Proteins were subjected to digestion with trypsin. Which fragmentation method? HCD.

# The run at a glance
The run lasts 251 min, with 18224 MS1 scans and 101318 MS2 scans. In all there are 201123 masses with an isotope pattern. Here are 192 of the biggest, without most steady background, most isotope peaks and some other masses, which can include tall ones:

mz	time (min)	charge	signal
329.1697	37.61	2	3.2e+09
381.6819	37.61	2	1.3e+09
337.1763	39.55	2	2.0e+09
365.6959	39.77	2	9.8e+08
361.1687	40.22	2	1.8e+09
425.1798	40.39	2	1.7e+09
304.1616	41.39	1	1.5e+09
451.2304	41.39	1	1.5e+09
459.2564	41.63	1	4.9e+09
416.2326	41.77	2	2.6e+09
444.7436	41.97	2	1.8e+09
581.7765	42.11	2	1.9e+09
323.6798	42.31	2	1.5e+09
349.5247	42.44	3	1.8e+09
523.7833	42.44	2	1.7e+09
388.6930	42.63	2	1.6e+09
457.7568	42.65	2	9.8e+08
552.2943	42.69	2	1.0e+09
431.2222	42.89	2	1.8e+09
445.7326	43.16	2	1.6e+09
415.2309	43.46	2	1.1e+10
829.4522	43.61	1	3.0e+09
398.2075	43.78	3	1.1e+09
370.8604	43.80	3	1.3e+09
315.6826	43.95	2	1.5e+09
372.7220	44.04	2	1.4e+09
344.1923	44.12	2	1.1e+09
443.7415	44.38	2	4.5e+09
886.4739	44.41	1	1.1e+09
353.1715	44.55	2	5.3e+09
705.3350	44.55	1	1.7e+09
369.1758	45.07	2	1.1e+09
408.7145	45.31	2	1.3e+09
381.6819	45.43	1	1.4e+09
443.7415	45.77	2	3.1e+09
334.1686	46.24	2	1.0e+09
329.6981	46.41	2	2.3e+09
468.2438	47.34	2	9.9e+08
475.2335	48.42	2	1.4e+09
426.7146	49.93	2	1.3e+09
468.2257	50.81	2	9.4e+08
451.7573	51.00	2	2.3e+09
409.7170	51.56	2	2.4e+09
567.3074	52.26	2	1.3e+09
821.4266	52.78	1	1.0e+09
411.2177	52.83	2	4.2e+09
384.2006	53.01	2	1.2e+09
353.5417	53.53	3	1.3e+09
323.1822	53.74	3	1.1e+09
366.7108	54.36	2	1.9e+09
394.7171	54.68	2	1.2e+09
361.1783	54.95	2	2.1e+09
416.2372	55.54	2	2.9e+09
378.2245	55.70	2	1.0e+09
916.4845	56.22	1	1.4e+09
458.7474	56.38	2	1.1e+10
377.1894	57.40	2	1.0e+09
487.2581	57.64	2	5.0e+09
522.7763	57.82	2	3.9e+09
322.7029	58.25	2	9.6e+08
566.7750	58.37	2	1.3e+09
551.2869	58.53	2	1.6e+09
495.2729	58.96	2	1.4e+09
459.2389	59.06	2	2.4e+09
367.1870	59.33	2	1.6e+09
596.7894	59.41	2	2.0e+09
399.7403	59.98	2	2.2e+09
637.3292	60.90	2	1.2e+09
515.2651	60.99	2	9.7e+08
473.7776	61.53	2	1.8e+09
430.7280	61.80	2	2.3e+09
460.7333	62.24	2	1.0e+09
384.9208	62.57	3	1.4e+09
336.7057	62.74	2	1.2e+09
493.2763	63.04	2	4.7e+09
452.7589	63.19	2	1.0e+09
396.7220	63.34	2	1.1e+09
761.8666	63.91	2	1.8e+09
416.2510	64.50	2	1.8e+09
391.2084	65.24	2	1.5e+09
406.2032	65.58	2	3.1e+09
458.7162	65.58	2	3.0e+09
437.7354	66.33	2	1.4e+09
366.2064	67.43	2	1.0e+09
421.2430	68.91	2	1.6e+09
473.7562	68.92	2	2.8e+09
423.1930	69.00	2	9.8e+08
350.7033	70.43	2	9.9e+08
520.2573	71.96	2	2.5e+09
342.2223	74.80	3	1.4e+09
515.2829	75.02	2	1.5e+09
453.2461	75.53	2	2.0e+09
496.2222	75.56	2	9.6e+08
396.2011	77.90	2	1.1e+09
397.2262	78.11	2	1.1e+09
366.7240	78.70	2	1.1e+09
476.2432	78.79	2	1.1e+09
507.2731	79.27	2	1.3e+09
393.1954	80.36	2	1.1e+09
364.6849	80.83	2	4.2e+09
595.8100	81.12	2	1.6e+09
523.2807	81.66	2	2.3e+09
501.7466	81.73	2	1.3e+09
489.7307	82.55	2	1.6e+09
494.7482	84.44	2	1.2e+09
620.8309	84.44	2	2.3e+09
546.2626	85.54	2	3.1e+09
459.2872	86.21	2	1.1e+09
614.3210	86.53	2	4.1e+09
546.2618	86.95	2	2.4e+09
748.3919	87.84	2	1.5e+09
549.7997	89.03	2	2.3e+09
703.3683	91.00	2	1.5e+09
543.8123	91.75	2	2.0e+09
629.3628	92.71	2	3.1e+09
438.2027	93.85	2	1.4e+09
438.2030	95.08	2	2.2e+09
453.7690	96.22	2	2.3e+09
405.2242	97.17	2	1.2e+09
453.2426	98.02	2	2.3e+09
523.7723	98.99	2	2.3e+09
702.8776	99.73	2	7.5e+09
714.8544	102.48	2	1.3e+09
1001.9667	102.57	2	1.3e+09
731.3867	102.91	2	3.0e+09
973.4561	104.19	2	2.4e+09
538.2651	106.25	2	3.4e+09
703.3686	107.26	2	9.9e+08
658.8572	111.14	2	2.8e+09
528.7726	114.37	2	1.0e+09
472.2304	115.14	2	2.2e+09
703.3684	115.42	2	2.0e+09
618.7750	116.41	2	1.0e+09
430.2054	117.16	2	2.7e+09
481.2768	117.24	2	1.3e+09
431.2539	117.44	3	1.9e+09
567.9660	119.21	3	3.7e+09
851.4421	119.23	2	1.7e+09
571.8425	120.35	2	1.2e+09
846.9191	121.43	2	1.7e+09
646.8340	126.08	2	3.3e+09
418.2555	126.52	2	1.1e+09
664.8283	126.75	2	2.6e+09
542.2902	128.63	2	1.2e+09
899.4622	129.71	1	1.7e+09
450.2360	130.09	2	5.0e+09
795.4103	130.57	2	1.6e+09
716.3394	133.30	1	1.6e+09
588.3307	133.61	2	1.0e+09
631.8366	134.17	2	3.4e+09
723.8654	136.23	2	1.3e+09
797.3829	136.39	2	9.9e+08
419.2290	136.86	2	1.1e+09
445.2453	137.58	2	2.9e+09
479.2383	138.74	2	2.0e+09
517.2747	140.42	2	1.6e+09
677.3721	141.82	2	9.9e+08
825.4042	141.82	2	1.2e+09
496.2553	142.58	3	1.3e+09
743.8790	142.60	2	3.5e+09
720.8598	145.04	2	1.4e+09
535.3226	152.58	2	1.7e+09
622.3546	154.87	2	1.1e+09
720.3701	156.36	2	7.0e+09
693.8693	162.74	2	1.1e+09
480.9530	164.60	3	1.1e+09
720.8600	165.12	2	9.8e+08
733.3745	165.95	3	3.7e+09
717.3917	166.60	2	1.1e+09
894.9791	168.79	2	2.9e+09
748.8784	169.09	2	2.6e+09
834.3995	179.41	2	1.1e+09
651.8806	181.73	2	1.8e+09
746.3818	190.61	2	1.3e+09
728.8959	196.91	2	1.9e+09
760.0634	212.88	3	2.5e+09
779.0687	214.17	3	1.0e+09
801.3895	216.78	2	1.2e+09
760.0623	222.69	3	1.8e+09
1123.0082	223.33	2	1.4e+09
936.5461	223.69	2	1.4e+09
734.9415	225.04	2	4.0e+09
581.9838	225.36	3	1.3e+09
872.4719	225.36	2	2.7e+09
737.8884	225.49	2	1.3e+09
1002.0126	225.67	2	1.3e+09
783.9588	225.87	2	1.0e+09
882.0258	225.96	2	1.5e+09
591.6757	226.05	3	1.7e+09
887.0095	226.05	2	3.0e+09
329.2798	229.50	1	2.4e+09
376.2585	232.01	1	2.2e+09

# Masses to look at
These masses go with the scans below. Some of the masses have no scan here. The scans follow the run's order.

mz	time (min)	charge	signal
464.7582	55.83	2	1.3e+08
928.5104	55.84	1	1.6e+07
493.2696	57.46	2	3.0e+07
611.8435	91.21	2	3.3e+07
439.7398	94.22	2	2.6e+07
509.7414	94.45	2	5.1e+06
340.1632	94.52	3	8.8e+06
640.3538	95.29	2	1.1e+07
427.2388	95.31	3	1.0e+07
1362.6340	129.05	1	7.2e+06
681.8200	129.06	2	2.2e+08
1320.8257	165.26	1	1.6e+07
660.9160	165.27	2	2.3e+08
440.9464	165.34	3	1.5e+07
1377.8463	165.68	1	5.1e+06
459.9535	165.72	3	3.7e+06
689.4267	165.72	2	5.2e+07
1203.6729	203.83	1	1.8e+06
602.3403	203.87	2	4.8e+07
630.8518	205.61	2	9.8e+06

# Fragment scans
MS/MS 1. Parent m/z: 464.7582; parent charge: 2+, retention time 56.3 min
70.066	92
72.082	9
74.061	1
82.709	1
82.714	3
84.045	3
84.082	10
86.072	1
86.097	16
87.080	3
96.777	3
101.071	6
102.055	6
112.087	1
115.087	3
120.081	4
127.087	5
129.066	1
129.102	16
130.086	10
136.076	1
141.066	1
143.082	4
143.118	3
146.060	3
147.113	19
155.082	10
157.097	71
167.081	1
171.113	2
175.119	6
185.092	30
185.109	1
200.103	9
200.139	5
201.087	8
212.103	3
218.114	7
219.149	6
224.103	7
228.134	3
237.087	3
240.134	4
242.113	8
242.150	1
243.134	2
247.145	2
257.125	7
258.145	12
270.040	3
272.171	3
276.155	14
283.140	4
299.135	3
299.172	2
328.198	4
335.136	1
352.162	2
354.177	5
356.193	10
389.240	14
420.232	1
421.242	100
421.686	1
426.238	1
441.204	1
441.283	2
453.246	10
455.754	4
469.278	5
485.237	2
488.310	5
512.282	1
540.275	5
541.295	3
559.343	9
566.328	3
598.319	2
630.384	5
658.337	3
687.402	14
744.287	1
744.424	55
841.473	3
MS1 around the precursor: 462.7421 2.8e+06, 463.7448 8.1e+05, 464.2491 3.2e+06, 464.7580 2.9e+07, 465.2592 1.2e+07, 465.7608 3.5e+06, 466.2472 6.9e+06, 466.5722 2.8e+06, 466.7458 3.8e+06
Match: SPGGAAVIEK (confidence 0.99)
Matched peaks: 70.066 [imm(P)], 72.082 [imm(V)], 84.045 [imm(E-18)], 84.082 [imm(K-17)], 86.097 [imm(L/I)], 101.071 [int GA-28], 102.055 [imm(E)], 115.087 [int AA-28], 127.087 [int PG-28], 129.066 [int GA], 129.102 [y1-18], 130.086 [y1-17], 143.082 [int AA], 143.118 [int AV-28], 147.113 [y1], 155.082 [int PG], 157.097 [a2], 167.081 [b2-18], 171.113 [int AV], 185.092 [b2], 200.103 [int GAA], 212.103 [int PGG], 224.103 [b3-18], 242.113 [b3], 242.150 [int AAV], 243.134 [int IE], 257.125 [int GGAA], 258.145 [y2-18], 276.155 [y2], 283.140 [int PGGA], 299.135 [b4], 299.172 [int GAAV], 352.162 [b5-18], 354.177 [int PGGAA], 389.240 [y3], 421.242 [y9(2+)], 441.204 [b6], 453.246 [int PGGAAV], 455.754 [precursor-18(2+)], 488.310 [y4], 512.282 [a7], 540.275 [b7], 559.343 [y5], 630.384 [y6], 687.402 [y7], 744.424 [y8], 841.473 [y9]

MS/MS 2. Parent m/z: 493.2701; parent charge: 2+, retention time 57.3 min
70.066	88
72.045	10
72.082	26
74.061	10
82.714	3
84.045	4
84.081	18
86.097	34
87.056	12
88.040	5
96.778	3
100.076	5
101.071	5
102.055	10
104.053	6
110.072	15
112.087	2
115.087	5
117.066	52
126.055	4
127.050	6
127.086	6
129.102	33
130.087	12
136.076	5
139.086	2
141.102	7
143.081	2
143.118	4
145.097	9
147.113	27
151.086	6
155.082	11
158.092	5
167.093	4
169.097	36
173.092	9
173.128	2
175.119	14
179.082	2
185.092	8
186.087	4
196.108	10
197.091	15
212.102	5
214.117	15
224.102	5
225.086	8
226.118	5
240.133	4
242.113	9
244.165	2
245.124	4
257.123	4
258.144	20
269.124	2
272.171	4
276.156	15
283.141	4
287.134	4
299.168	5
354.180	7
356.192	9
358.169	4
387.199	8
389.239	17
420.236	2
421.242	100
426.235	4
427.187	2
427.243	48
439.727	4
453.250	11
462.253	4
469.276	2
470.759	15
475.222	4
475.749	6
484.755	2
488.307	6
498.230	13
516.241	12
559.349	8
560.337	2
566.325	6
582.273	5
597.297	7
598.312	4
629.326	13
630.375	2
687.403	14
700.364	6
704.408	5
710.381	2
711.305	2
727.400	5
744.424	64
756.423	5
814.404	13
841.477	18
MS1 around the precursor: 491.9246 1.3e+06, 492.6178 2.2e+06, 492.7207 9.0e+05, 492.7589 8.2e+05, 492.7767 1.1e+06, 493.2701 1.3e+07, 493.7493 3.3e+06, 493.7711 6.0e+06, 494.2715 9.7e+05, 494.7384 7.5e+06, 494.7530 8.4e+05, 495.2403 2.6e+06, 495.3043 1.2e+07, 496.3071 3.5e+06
Relative to scan 1, this peptide measures about 57.02 Da heavier. Recurring here: scan 1's y3, y4, y5, y6, y7, y8, y9 and y9(2+). Shifted by that mass: scan 1's b2 to 242.113, b6 to 498.230, b7 to 597.297.
Match: [Carbamidomethyl]-SPGGAAVIEK (confidence 0.90)
Matched peaks: 70.066 [imm(P)], 72.082 [imm(V)], 84.045 [imm(E-18)], 84.081 [imm(K-17)], 86.097 [imm(L/I)], 102.055 [imm(E)], 115.087 [int AA-28], 117.066 [a1], 127.086 [int PG-28], 129.102 [y1-18], 130.087 [y1-17], 143.081 [int AA], 147.113 [y1], 155.082 [int PG], 186.087 [int GGA], 212.102 [int PGG], 214.117 [a2], 224.102 [b2-18], 242.113 [b2], 257.123 [int GGAA], 258.144 [y2-18], 276.156 [y2], 283.141 [int PGGA], 299.168 [int GAAV], 389.239 [y3], 421.242 [y9(2+)], 484.755 [precursor-17(2+)], 488.307 [y4], 498.230 [b6], 559.349 [y5], 597.297 [b7], 630.375 [y6], 687.403 [y7], 710.381 [b8], 727.400 [y8-17], 744.424 [y8], 841.477 [y9]

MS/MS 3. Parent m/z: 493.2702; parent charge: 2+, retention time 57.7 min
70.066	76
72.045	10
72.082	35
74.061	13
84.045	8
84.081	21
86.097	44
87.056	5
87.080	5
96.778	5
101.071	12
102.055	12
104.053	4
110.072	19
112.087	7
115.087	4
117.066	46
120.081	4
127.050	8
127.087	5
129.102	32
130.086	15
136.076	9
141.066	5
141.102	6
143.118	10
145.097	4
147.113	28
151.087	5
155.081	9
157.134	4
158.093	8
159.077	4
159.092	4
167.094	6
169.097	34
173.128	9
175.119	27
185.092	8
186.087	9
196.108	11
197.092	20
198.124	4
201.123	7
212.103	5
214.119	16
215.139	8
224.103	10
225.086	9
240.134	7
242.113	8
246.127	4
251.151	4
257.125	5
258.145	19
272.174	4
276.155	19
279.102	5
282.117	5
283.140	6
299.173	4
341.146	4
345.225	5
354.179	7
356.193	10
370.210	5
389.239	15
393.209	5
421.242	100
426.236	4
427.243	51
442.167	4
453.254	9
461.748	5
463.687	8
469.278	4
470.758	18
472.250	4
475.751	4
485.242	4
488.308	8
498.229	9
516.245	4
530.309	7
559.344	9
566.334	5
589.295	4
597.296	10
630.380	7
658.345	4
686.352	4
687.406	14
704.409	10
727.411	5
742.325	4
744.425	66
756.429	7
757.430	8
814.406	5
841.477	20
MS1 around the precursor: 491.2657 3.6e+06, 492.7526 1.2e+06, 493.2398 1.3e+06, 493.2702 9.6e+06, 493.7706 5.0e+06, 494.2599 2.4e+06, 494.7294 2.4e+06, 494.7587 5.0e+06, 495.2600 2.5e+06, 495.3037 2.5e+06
The same precursor as scan 2 and at about the same time. Recurring here: that scan's y3, y4, y5, y6, y7, y8, y9 and y9(2+).
Match: [Carbamidomethyl]-SPGGAAVIEK (confidence 0.85) / other (confidence 0.15)
Matched peaks: 70.066 [imm(P)], 72.082 [imm(V)], 84.045 [imm(E-18)], 84.081 [imm(K-17)], 86.097 [imm(L/I)], 102.055 [imm(E)], 117.066 [a1], 127.087 [int PG-28], 129.102 [y1-18], 130.086 [y1-17], 147.113 [y1], 155.081 [int PG], 186.087 [int GGA], 212.103 [int PGG], 214.119 [a2], 224.103 [b2-18], 242.113 [b2], 257.125 [int GGAA], 258.145 [y2-18], 276.155 [y2], 283.140 [int PGGA], 299.173 [int GAAV], 354.179 [int PGGAA], 389.239 [y3], 421.242 [y9(2+)], 488.308 [y4], 498.229 [b6], 559.344 [y5], 597.296 [b7], 630.380 [y6], 687.406 [y7], 744.425 [y8], 841.477 [y9]

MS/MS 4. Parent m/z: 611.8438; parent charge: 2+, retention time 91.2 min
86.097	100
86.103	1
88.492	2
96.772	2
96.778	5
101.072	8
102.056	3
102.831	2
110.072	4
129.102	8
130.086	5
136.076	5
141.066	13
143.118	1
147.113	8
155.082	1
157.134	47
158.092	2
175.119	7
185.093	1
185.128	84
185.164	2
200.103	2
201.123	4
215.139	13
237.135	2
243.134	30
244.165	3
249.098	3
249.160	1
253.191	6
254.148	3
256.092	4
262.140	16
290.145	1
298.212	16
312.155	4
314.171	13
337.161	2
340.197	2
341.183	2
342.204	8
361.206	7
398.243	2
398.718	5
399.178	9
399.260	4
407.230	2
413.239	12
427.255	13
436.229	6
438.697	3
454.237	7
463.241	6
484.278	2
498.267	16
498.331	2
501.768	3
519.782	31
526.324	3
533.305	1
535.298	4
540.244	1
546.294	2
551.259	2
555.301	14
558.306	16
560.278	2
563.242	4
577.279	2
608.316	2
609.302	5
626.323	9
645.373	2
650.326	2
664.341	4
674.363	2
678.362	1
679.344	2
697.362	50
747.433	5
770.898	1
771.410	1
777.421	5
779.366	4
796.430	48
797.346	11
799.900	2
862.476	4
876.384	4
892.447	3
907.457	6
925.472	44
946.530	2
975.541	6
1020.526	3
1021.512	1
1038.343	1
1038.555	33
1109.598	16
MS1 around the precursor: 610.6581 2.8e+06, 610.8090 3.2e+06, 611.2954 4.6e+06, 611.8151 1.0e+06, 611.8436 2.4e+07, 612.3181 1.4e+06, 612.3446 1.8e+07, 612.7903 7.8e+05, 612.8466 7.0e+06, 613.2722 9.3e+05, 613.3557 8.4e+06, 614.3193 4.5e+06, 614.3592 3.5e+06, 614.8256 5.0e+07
Match: IALEVAQHVDK (confidence 0.99)
Matched peaks: 86.097 [imm(L/I)], 101.072 [imm(Q)], 102.056 [imm(E)], 110.072 [imm(H)], 129.102 [y1-18], 130.086 [y1-17], 147.113 [y1], 157.134 [a2], 185.128 [b2], 200.103 [int AQ], 215.139 [int LE-28], 237.135 [int HV], 243.134 [int LE], 262.140 [y2], 298.212 [b3], 314.171 [int ALE], 337.161 [int AQH], 342.204 [int LEV], 361.206 [y3], 398.718 [y7(2+)], 399.260 [a4], 413.239 [int ALEV], 427.255 [b4], 436.229 [int VAQH], 454.237 [y8-18(2+)], 463.241 [y8(2+)], 498.267 [y4], 498.331 [a5], 519.782 [y9(2+)], 526.324 [b5], 546.294 [y10-18(2+)], 555.301 [y10(2+)], 608.316 [y5-18], 609.302 [y5-17], 626.323 [y5], 697.362 [y6], 796.430 [y7], 862.476 [b8], 907.457 [y8-18], 925.472 [y8], 1038.555 [y9], 1109.598 [y10]

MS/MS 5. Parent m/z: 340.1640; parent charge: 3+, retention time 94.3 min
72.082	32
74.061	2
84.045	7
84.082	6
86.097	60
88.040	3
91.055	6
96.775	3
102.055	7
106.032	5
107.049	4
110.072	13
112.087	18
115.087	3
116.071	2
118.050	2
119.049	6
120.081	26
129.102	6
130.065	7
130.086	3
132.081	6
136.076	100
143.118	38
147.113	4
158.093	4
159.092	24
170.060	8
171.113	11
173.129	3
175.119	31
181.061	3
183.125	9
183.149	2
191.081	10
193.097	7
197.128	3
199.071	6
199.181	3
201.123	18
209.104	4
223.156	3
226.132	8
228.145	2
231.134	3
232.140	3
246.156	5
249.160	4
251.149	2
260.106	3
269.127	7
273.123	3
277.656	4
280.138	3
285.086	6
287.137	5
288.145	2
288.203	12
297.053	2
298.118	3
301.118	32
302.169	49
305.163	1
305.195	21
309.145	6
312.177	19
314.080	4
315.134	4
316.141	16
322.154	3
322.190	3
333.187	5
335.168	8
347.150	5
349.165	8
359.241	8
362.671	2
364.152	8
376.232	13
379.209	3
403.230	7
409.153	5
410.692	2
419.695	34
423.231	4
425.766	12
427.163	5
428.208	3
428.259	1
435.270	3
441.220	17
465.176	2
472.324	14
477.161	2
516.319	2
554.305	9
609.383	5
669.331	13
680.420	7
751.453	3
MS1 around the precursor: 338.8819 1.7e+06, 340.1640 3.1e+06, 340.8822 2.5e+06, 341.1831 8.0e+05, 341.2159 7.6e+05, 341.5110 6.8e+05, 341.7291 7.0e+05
Match: YWDIEHR (confidence 0.99)
Matched peaks: 84.045 [imm(E-18)], 86.097 [imm(L/I)], 88.040 [imm(D)], 102.055 [imm(E)], 110.072 [imm(H)], 112.087 [imm(R-17)], 136.076 [imm(Y)], 158.093 [y1-17], 159.092 [imm(W)], 175.119 [y1], 277.656 [y4(2+)], 312.177 [y2], 322.154 [a2], 335.168 [y5(2+)], 419.695 [y6-17(2+)], 428.208 [y6(2+)], 441.220 [y3], 465.176 [b3], 554.305 [y4], 669.331 [y5]

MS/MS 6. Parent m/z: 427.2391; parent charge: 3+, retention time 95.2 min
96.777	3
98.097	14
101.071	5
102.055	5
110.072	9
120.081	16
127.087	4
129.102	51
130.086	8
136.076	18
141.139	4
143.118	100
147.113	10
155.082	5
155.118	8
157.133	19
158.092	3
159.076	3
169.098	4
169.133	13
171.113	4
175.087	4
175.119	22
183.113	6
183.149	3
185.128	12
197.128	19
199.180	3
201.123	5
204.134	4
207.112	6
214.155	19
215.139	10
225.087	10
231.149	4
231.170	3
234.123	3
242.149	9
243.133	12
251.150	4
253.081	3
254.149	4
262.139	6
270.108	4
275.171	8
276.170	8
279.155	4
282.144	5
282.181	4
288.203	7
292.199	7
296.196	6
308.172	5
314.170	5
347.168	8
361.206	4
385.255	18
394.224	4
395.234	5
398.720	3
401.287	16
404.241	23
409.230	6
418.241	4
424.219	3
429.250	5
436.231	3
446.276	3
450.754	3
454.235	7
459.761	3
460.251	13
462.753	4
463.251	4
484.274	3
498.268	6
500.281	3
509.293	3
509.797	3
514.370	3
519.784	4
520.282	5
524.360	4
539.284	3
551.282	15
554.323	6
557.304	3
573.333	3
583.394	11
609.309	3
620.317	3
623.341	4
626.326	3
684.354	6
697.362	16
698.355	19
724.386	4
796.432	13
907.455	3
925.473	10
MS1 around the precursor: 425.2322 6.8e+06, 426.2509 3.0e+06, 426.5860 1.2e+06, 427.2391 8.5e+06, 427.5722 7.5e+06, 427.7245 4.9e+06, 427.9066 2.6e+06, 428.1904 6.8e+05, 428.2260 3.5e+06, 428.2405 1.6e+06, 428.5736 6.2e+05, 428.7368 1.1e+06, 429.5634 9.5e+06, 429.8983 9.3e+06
Against scan 4, this peptide measures about 57.02 Da heavier. Recurring here: scan 4's y3, y4, y5, y6, y7, y7(2+), y8 and y9(2+). Moved by the same mass: that scan's b2 to 242.149, b4 to 484.274.
Match: [Carbamidomethyl]-IALEVAQHVDK (confidence 0.85) / other (confidence 0.15)
Matched peaks: 101.071 [imm(Q)], 102.055 [imm(E)], 110.072 [imm(H)], 129.102 [y1-18], 130.086 [y1-17], 143.118 [a1], 147.113 [y1], 171.113 [b1], 214.155 [a2], 242.149 [b2], 262.139 [y2], 314.170 [int ALE], 361.206 [y3], 398.720 [y7(2+)], 436.231 [int VAQH], 454.235 [y8-18(2+)], 460.251 [b8(2+)], 484.274 [b4], 498.268 [y4], 519.784 [y9(2+)], 520.282 [y9(2+) isotope], 626.326 [y5], 697.362 [y6], 796.432 [y7], 907.455 [y8-18], 925.473 [y8]

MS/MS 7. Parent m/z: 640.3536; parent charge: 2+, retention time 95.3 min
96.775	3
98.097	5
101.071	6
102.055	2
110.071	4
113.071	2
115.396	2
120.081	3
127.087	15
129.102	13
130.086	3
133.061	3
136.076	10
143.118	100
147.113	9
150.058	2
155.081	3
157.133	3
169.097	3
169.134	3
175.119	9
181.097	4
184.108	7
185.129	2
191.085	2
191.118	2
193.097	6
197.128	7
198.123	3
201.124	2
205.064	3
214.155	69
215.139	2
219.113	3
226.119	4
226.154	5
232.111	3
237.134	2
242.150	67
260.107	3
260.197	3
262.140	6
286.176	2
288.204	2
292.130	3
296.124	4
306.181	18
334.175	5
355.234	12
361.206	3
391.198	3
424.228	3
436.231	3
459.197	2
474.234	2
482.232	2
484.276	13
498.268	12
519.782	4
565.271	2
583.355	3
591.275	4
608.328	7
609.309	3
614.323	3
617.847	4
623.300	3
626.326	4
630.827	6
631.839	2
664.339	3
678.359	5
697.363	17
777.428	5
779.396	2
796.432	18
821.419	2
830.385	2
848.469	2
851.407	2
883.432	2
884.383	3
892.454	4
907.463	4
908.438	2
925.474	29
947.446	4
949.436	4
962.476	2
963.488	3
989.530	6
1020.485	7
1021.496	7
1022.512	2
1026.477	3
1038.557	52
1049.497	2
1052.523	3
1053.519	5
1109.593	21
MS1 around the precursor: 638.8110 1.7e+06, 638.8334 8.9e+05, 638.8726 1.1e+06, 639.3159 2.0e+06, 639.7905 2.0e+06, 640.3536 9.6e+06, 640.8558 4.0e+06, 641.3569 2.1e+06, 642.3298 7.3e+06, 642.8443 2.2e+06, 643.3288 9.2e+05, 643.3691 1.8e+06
The same neutral mass as scan 6, at another charge and at about the same time. Shared peaks include scan 6's y2, y3, y4, y5, y6, y7, y8 and y9(2+).
Match: [Carbamidomethyl]-IALEVAQHVDK (confidence 0.85) / other (confidence 0.15)
Matched peaks: 101.071 [imm(Q)], 102.055 [imm(E)], 110.071 [imm(H)], 129.102 [y1-18], 130.086 [y1-17], 143.118 [a1], 147.113 [y1], 157.133 [int AL-28], 185.129 [int AL], 214.155 [a2], 237.134 [int HV], 242.150 [b2], 262.140 [y2], 355.234 [b3], 361.206 [y3], 436.231 [int VAQH], 484.276 [b4], 498.268 [y4], 519.782 [y9(2+)], 626.326 [y5], 631.839 [precursor-17(2+)], 697.363 [y6], 796.432 [y7], 907.463 [y8-18], 925.474 [y8], 1038.557 [y9], 1109.593 [y10]

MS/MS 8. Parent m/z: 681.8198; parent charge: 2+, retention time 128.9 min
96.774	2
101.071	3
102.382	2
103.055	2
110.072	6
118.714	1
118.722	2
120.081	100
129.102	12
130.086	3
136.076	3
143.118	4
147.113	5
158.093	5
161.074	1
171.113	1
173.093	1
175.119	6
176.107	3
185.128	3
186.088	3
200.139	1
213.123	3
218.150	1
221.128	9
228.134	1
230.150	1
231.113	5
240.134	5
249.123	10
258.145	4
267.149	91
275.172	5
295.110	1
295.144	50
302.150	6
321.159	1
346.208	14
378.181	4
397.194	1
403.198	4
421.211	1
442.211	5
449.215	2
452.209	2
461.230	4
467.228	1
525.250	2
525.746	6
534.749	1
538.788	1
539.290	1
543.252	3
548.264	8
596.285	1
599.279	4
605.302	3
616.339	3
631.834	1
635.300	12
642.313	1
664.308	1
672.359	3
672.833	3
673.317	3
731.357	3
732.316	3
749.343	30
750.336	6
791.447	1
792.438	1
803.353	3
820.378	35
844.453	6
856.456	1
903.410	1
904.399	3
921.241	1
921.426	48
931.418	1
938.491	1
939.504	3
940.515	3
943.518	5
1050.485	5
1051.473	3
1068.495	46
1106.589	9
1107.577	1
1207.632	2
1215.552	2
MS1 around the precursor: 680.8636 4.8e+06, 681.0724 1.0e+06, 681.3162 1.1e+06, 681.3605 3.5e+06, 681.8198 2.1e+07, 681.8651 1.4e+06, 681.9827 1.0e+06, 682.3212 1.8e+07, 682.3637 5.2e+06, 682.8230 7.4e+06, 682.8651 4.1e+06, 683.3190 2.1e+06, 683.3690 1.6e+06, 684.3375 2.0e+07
Match: FFFTANSSDAGAK (confidence 0.99)
Matched peaks: 120.081 [imm(F)], 129.102 [y1-18], 130.086 [y1-17], 147.113 [y1], 158.093 [int AN-28], 173.093 [int TA], 186.088 [int AN], 200.139 [y2-18], 218.150 [y2], 221.128 [int FT-28], 231.113 [int FT-18], 249.123 [int FT], 258.145 [y3-17], 267.149 [a2], 275.172 [y3], 295.144 [b2], 346.208 [y4], 442.211 [b3], 452.209 [y10-18(2+)], 461.230 [y5], 467.228 [int FFTA], 525.250 [b4-18], 525.746 [y11-18(2+)], 534.749 [y11(2+)], 543.252 [b4], 548.264 [y6], 596.285 [b5-18], 599.279 [y12-18(2+)], 635.300 [y7], 732.316 [y8-17], 749.343 [y8], 803.353 [y9-17], 820.378 [y9], 903.410 [y10-18], 904.399 [y10-17], 921.426 [y10], 1050.485 [y11-18], 1051.473 [y11-17], 1068.495 [y11], 1215.552 [y12]

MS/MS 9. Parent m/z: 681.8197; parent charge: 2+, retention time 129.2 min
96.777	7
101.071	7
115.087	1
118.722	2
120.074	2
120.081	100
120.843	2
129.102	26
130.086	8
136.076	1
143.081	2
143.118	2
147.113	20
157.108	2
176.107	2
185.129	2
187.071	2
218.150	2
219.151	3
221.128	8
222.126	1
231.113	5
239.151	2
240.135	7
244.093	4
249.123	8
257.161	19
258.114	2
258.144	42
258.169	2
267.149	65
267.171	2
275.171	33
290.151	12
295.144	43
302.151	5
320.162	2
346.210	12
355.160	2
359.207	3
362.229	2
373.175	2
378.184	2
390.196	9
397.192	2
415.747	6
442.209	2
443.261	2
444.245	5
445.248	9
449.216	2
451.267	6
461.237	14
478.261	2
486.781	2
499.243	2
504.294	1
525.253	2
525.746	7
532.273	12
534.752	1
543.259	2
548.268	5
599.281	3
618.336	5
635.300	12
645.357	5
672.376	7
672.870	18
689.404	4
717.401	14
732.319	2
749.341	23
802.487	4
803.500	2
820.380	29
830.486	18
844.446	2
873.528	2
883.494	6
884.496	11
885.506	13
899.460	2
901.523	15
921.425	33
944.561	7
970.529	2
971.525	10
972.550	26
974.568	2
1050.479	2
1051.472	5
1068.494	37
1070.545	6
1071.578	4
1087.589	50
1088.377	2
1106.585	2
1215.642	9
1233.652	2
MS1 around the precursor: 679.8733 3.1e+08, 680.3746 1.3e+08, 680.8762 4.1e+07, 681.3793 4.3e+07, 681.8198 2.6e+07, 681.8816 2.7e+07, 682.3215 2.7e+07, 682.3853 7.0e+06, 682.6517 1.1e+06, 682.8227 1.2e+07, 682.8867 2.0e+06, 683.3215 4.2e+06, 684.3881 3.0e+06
The same precursor as scan 8 and at about the same time. The peaks in common include scan 8's y5, y6, y7, y8, y9, y10, y11 and y11(2+).
Match: FFFTANSSDAGAK (confidence 0.99)
Matched peaks: 120.081 [imm(F)], 129.102 [y1-18], 130.086 [y1-17], 147.113 [y1], 187.071 [int DA], 218.150 [y2], 221.128 [int FT-28], 231.113 [int FT-18], 244.093 [int DAG], 249.123 [int FT], 257.161 [y3-18], 258.144 [y3-17], 267.149 [a2], 275.171 [y3], 295.144 [b2], 302.151 [int FTA-18], 320.162 [int FTA], 346.210 [y4], 442.209 [b3], 461.237 [y5], 525.253 [b4-18], 525.746 [y11-18(2+)], 534.752 [y11(2+)], 543.259 [b4], 548.268 [y6], 599.281 [y12-18(2+)], 635.300 [y7], 732.319 [y8-17], 749.341 [y8], 820.380 [y9], 921.425 [y10], 1050.479 [y11-18], 1051.472 [y11-17], 1068.494 [y11]

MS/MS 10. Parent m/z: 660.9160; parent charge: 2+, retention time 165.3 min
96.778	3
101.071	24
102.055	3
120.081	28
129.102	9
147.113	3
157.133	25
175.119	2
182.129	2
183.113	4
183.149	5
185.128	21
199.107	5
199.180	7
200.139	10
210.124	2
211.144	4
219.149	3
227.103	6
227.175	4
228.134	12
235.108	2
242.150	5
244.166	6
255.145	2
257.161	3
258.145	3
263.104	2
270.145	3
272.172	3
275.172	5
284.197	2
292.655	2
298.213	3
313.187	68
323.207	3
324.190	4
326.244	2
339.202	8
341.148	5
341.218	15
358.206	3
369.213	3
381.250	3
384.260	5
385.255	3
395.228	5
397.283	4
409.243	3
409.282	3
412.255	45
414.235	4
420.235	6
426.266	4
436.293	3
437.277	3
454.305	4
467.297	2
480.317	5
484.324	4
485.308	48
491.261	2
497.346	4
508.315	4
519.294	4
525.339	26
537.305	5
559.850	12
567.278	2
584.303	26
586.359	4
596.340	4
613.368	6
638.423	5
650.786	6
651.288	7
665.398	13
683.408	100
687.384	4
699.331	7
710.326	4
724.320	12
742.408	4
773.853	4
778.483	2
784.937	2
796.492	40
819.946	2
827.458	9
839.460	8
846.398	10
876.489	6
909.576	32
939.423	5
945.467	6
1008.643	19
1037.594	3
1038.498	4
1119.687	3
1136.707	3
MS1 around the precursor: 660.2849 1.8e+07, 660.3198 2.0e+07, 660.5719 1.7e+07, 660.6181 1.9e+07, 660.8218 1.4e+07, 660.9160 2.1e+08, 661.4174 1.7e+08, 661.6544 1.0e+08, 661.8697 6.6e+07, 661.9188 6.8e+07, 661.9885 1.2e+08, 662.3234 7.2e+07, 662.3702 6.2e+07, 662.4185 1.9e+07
Match: AIQVLIPTPLQK (confidence 0.99)
Matched peaks: 101.071 [imm(Q)], 129.102 [y1-18], 147.113 [y1], 157.133 [a2], 183.149 [int IP-28], 185.128 [b2], 199.107 [int PT], 199.180 [int LI-28], 200.139 [int QV-28], 211.144 [int IP], 227.175 [int LI], 228.134 [int QV], 242.150 [int IQ], 257.161 [y2-18], 258.145 [y2-17], 275.172 [y2], 313.187 [b3], 326.244 [int VLI], 339.202 [int PLQ], 341.218 [int IQV], 384.260 [a4], 395.228 [b4-17], 409.243 [int IPTP], 412.255 [b4], 454.305 [int IQVL], 467.297 [y4-18], 485.308 [y4], 497.346 [a5], 508.315 [b5-17], 525.339 [b5], 537.305 [int PTPLQ], 559.850 [y10-18(2+)], 586.359 [y5], 638.423 [b6], 665.398 [y6-18], 683.408 [y6], 778.483 [y7-18], 796.492 [y7], 909.576 [y8], 1008.643 [y9], 1119.687 [y10-17], 1136.707 [y10]

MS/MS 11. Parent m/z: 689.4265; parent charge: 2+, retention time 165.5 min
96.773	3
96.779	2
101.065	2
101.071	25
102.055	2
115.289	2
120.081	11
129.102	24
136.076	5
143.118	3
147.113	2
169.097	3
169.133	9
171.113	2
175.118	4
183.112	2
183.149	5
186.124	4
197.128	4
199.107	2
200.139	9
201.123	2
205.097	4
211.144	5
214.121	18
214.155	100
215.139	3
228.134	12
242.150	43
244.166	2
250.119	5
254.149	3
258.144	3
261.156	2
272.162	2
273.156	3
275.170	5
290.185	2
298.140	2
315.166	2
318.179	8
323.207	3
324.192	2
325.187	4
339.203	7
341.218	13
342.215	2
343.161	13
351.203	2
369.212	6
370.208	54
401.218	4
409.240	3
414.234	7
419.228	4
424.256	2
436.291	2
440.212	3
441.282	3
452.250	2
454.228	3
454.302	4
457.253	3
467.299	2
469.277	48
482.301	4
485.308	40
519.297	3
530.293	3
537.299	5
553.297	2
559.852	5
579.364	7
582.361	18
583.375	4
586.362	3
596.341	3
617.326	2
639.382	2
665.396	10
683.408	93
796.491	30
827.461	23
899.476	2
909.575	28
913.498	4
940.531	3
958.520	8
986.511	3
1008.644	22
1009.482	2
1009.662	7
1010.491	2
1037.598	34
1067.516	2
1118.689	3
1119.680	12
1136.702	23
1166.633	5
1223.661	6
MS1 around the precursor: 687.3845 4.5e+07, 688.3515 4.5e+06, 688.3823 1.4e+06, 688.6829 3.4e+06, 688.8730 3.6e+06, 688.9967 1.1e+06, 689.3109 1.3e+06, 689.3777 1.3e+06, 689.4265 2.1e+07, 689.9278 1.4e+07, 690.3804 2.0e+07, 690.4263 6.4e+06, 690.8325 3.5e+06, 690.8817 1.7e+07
Against scan 10, this peptide measures about 57.02 Da heavier. Shared peaks include scan 10's y1, y2, y4, y6, y7, y8, y9 and y10. Shifted by that mass: that scan's b2 to 242.150, b3 to 370.208, b4 to 469.277, b5 to 582.361.
Match: [Carbamidomethyl]-AIQVLIPTPLQK (confidence 0.75) / other (confidence 0.25)
Matched peaks: 101.071 [a1], 129.102 [y1-18], 147.113 [y1], 171.113 [int PT-28], 183.149 [int IP-28], 199.107 [int PT], 200.139 [int QV-28], 211.144 [int IP], 214.155 [a2], 228.134 [int QV], 242.150 [b2], 258.144 [y2-17], 275.170 [y2], 339.203 [int PLQ], 341.218 [int IQV], 342.215 [a3], 370.208 [b3], 441.282 [a4], 452.250 [b4-17], 454.302 [int IQVL], 467.299 [y4-18], 469.277 [b4], 485.308 [y4], 537.299 [int PTPLQ], 559.852 [y10-18(2+)], 582.361 [b5], 665.396 [y6-18], 683.408 [y6], 796.491 [y7], 909.575 [y8], 1008.644 [y9], 1118.689 [y10-18], 1119.680 [y10-17], 1136.702 [y10]

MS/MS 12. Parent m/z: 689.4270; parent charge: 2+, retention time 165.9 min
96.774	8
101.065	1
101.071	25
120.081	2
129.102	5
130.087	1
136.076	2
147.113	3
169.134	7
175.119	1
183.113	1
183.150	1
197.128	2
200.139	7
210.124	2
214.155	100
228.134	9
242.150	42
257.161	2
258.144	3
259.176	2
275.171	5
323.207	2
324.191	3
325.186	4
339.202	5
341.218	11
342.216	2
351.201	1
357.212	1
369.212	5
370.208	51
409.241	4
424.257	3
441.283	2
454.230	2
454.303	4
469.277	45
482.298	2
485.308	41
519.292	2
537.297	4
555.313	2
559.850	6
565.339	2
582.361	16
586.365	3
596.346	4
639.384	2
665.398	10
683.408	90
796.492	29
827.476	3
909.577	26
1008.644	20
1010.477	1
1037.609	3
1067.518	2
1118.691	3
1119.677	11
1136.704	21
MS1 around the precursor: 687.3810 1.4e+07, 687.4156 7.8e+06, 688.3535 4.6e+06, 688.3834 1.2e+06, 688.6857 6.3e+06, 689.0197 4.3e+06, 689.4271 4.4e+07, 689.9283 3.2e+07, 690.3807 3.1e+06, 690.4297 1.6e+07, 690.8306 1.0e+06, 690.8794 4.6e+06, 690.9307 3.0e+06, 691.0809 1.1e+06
Compared with scan 10, this peptide measures about 57.02 Da heavier. Shared peaks include that scan's y1, y2, y4, y6, y7, y8, y9 and y10. Shifted by that mass: that scan's b2 to 242.150, b3 to 370.208, b4 to 469.277, b5 to 582.361.
Match: [Carbamidomethyl]-AIQVLIPTPLQK (confidence 0.75) / other (confidence 0.25)
Matched peaks: 101.071 [a1], 129.102 [y1-18], 130.087 [y1-17], 147.113 [y1], 200.139 [int QV-28], 214.155 [a2], 228.134 [int QV], 242.150 [b2], 257.161 [y2-18], 258.144 [y2-17], 275.171 [y2], 339.202 [int PLQ], 341.218 [int IQV], 342.216 [a3], 370.208 [b3], 409.241 [int IPTP], 441.283 [a4], 454.303 [int IQVL], 469.277 [b4], 485.308 [y4], 559.850 [y10-18(2+)], 565.339 [b5-17], 582.361 [b5], 665.398 [y6-18], 683.408 [y6], 796.492 [y7], 909.577 [y8], 1008.644 [y9], 1118.691 [y10-18], 1119.677 [y10-17], 1136.704 [y10]

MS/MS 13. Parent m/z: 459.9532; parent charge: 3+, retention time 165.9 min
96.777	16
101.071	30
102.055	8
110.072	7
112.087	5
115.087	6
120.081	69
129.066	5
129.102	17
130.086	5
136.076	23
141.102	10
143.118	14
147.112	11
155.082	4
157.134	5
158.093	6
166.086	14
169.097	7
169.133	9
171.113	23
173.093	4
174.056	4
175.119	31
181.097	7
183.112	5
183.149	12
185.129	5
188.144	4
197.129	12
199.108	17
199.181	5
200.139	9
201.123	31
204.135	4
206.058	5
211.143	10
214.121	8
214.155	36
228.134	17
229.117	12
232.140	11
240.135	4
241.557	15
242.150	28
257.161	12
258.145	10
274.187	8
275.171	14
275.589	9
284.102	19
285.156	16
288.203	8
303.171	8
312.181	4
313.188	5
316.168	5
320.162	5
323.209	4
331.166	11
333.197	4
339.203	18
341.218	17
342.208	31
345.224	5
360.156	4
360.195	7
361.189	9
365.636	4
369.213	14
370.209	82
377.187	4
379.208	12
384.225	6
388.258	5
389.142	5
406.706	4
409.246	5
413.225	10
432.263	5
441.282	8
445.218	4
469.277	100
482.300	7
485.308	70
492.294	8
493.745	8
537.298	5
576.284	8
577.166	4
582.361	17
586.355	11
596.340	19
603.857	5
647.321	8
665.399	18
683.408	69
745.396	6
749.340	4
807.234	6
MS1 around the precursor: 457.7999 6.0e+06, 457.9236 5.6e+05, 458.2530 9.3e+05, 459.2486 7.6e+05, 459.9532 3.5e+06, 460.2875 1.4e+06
Relative to scan 10, this peptide measures about 57.02 Da heavier. Recurring here: that scan's y1, y2, y4, y5 and y6. Shifted by that mass: that scan's b2 to 242.150, b3 to 370.209, b4 to 469.277, b5 to 582.361.
Match: [Carbamidomethyl]-AIQVLIPTPLQK (confidence 0.90)
Matched peaks: 101.071 [a1], 129.066 [b1], 129.102 [y1-18], 130.086 [y1-17], 147.112 [y1], 214.155 [a2], 242.150 [b2], 257.161 [y2-18], 258.145 [y2-17], 275.171 [y2], 339.203 [int PLQ], 341.218 [int IQV], 342.208 [y6(2+)], 370.209 [b3], 388.258 [y3], 409.246 [int IPTP], 441.282 [a4], 469.277 [b4], 485.308 [y4], 582.361 [b5], 586.355 [y5], 665.399 [y6-18], 683.408 [y6]

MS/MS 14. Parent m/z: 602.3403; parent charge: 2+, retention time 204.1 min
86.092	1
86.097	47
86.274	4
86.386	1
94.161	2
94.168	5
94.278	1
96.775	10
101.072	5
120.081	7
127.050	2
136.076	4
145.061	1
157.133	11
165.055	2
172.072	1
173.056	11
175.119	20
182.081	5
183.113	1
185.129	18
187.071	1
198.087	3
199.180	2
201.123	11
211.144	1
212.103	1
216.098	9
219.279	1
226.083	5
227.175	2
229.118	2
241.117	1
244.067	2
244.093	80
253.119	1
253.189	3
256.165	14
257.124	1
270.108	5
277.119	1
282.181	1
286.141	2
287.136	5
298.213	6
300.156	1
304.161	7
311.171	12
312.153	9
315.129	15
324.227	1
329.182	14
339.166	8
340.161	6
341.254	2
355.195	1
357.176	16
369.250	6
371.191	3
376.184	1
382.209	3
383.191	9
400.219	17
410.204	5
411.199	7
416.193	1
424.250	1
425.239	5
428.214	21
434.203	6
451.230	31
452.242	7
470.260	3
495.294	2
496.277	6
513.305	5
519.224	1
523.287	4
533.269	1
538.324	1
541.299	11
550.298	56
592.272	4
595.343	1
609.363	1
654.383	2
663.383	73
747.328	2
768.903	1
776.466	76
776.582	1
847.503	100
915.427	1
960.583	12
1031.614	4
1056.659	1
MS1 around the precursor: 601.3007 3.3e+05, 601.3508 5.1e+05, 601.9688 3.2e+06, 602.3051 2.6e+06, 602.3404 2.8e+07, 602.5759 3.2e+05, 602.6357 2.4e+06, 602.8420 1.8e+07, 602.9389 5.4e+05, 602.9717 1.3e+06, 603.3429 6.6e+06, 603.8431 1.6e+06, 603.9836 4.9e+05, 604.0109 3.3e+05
Match: GDALALLVFER (confidence 0.99)
Matched peaks: 86.097 [imm(L/I)], 120.081 [imm(F)], 145.061 [a2], 157.133 [int AL-28], 173.056 [b2], 175.119 [y1], 185.129 [int AL], 187.071 [int DA], 199.180 [int LL-28], 216.098 [a3], 226.083 [b3-18], 227.175 [int LL], 244.093 [b3], 256.165 [int ALA], 277.119 [int FE], 287.136 [y2-17], 298.213 [int LAL], 300.156 [int DAL], 304.161 [y2], 329.182 [a4], 339.166 [b4-18], 357.176 [b4], 369.250 [int ALAL], 371.191 [int DALA], 376.184 [int VFE], 400.219 [a5], 410.204 [b5-18], 428.214 [b5], 434.203 [y3-17], 451.230 [y3], 513.305 [a6], 523.287 [b6-18], 533.269 [y4-17], 541.299 [b6], 550.298 [y4], 654.383 [b7], 663.383 [y5], 776.466 [y6], 847.503 [y7], 960.583 [y8], 1031.614 [y9]

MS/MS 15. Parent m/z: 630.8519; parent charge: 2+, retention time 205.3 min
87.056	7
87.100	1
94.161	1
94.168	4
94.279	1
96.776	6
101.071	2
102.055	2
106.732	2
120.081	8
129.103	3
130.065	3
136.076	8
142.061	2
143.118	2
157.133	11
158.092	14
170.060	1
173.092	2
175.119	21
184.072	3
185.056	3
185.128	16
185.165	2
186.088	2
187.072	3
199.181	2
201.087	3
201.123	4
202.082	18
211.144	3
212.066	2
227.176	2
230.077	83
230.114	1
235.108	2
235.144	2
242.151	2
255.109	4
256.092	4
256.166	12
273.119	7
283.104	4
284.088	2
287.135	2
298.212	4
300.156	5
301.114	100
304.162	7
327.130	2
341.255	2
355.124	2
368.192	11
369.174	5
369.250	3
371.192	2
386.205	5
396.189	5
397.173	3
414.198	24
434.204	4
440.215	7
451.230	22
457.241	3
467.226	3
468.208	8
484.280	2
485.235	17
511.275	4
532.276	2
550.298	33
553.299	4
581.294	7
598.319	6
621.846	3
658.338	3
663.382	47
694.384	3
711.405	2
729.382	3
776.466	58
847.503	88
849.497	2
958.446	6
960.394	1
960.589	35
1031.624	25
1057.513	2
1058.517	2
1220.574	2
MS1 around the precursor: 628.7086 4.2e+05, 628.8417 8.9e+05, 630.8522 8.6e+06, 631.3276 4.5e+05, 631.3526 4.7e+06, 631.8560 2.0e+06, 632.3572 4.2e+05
Match: GD[Carbamidomethyl]ALALLVFER (confidence 0.50) / [Carbamidomethyl]-GDALALLVFER (confidence 0.10) / other (confidence 0.40)
Matched peaks (first sequence): 102.055 [imm(E)], 120.081 [imm(F)], 157.133 [int AL-28], 158.092 [y1-17], 175.119 [y1], 185.128 [int AL], 199.181 [int LL-28], 202.082 [a2], 212.066 [b2-18], 227.176 [int LL], 230.077 [b2], 256.166 [int ALA], 273.119 [a3], 283.104 [b3-18], 287.135 [y2-17], 298.212 [int LAL], 301.114 [b3], 304.162 [y2], 369.250 [int ALAL], 386.205 [a4], 396.189 [b4-18], 414.198 [b4], 434.204 [y3-17], 451.230 [y3], 457.241 [a5], 467.226 [b5-18], 485.235 [b5], 550.298 [y4], 598.319 [b6], 621.846 [precursor-18(2+)], 663.382 [y5], 711.405 [b7], 776.466 [y6], 847.503 [y7], 960.589 [y8], 1031.624 [y9]

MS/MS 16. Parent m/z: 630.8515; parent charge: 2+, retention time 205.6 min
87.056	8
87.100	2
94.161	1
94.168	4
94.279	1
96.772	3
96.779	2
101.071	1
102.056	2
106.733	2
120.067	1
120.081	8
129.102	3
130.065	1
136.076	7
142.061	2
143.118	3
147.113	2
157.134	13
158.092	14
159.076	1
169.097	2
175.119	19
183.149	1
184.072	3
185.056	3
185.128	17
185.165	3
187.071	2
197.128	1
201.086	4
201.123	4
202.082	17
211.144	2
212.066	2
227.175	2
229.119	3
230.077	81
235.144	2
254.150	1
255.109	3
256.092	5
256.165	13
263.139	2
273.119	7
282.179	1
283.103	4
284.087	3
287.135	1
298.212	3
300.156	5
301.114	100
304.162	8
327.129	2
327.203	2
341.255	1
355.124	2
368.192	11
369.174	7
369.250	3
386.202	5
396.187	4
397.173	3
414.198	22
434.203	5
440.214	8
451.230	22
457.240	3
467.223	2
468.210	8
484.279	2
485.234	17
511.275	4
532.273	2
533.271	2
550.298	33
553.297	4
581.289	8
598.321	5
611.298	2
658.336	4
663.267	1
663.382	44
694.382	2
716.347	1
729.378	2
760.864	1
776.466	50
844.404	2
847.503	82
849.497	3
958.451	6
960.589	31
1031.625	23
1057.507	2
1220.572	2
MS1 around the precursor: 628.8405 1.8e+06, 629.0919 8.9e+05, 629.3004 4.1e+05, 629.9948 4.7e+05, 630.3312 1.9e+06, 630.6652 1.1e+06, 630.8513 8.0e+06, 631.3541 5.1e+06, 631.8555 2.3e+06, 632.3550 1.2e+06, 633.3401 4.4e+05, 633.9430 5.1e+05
Match: GD[Carbamidomethyl]ALALLVFER (confidence 0.45) / [Carbamidomethyl]-GDALALLVFER (confidence 0.15) / other (confidence 0.40)
Matched peaks (first sequence): 102.056 [imm(E)], 120.081 [imm(F)], 157.134 [int AL-28], 158.092 [y1-17], 175.119 [y1], 185.128 [int AL], 202.082 [a2], 212.066 [b2-18], 227.175 [int LL], 230.077 [b2], 256.165 [int ALA], 273.119 [a3], 283.103 [b3-18], 287.135 [y2-17], 298.212 [int LAL], 301.114 [b3], 304.162 [y2], 369.250 [int ALAL], 386.202 [a4], 396.187 [b4-18], 414.198 [b4], 434.203 [y3-17], 451.230 [y3], 457.240 [a5], 467.223 [b5-18], 485.234 [b5], 533.271 [y4-17], 550.298 [y4], 598.321 [b6], 663.382 [y5], 776.466 [y6], 847.503 [y7], 960.589 [y8], 1031.625 [y9]

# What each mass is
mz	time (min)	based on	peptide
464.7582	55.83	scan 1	SPGGAAVIEK
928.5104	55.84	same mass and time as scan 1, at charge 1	SPGGAAVIEK
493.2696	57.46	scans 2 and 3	[Carbamidomethyl]-SPGGAAVIEK
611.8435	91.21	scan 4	IALEVAQHVDK
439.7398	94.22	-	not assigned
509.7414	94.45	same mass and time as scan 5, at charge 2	YWDIEHR
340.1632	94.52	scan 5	YWDIEHR
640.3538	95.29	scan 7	[Carbamidomethyl]-IALEVAQHVDK
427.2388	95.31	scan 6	[Carbamidomethyl]-IALEVAQHVDK
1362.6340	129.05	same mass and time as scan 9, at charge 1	FFFTANSSDAGAK
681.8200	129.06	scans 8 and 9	FFFTANSSDAGAK
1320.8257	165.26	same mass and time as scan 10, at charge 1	AIQVLIPTPLQK
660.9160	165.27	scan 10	AIQVLIPTPLQK
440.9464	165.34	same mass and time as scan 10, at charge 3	AIQVLIPTPLQK
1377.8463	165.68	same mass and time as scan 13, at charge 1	[Carbamidomethyl]-AIQVLIPTPLQK
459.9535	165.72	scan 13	[Carbamidomethyl]-AIQVLIPTPLQK
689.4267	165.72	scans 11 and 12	[Carbamidomethyl]-AIQVLIPTPLQK (uncertain)
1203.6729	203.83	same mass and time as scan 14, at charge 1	GDALALLVFER
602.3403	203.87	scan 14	GDALALLVFER
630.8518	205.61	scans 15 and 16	GD[Carbamidomethyl]ALALLVFER (only a guess)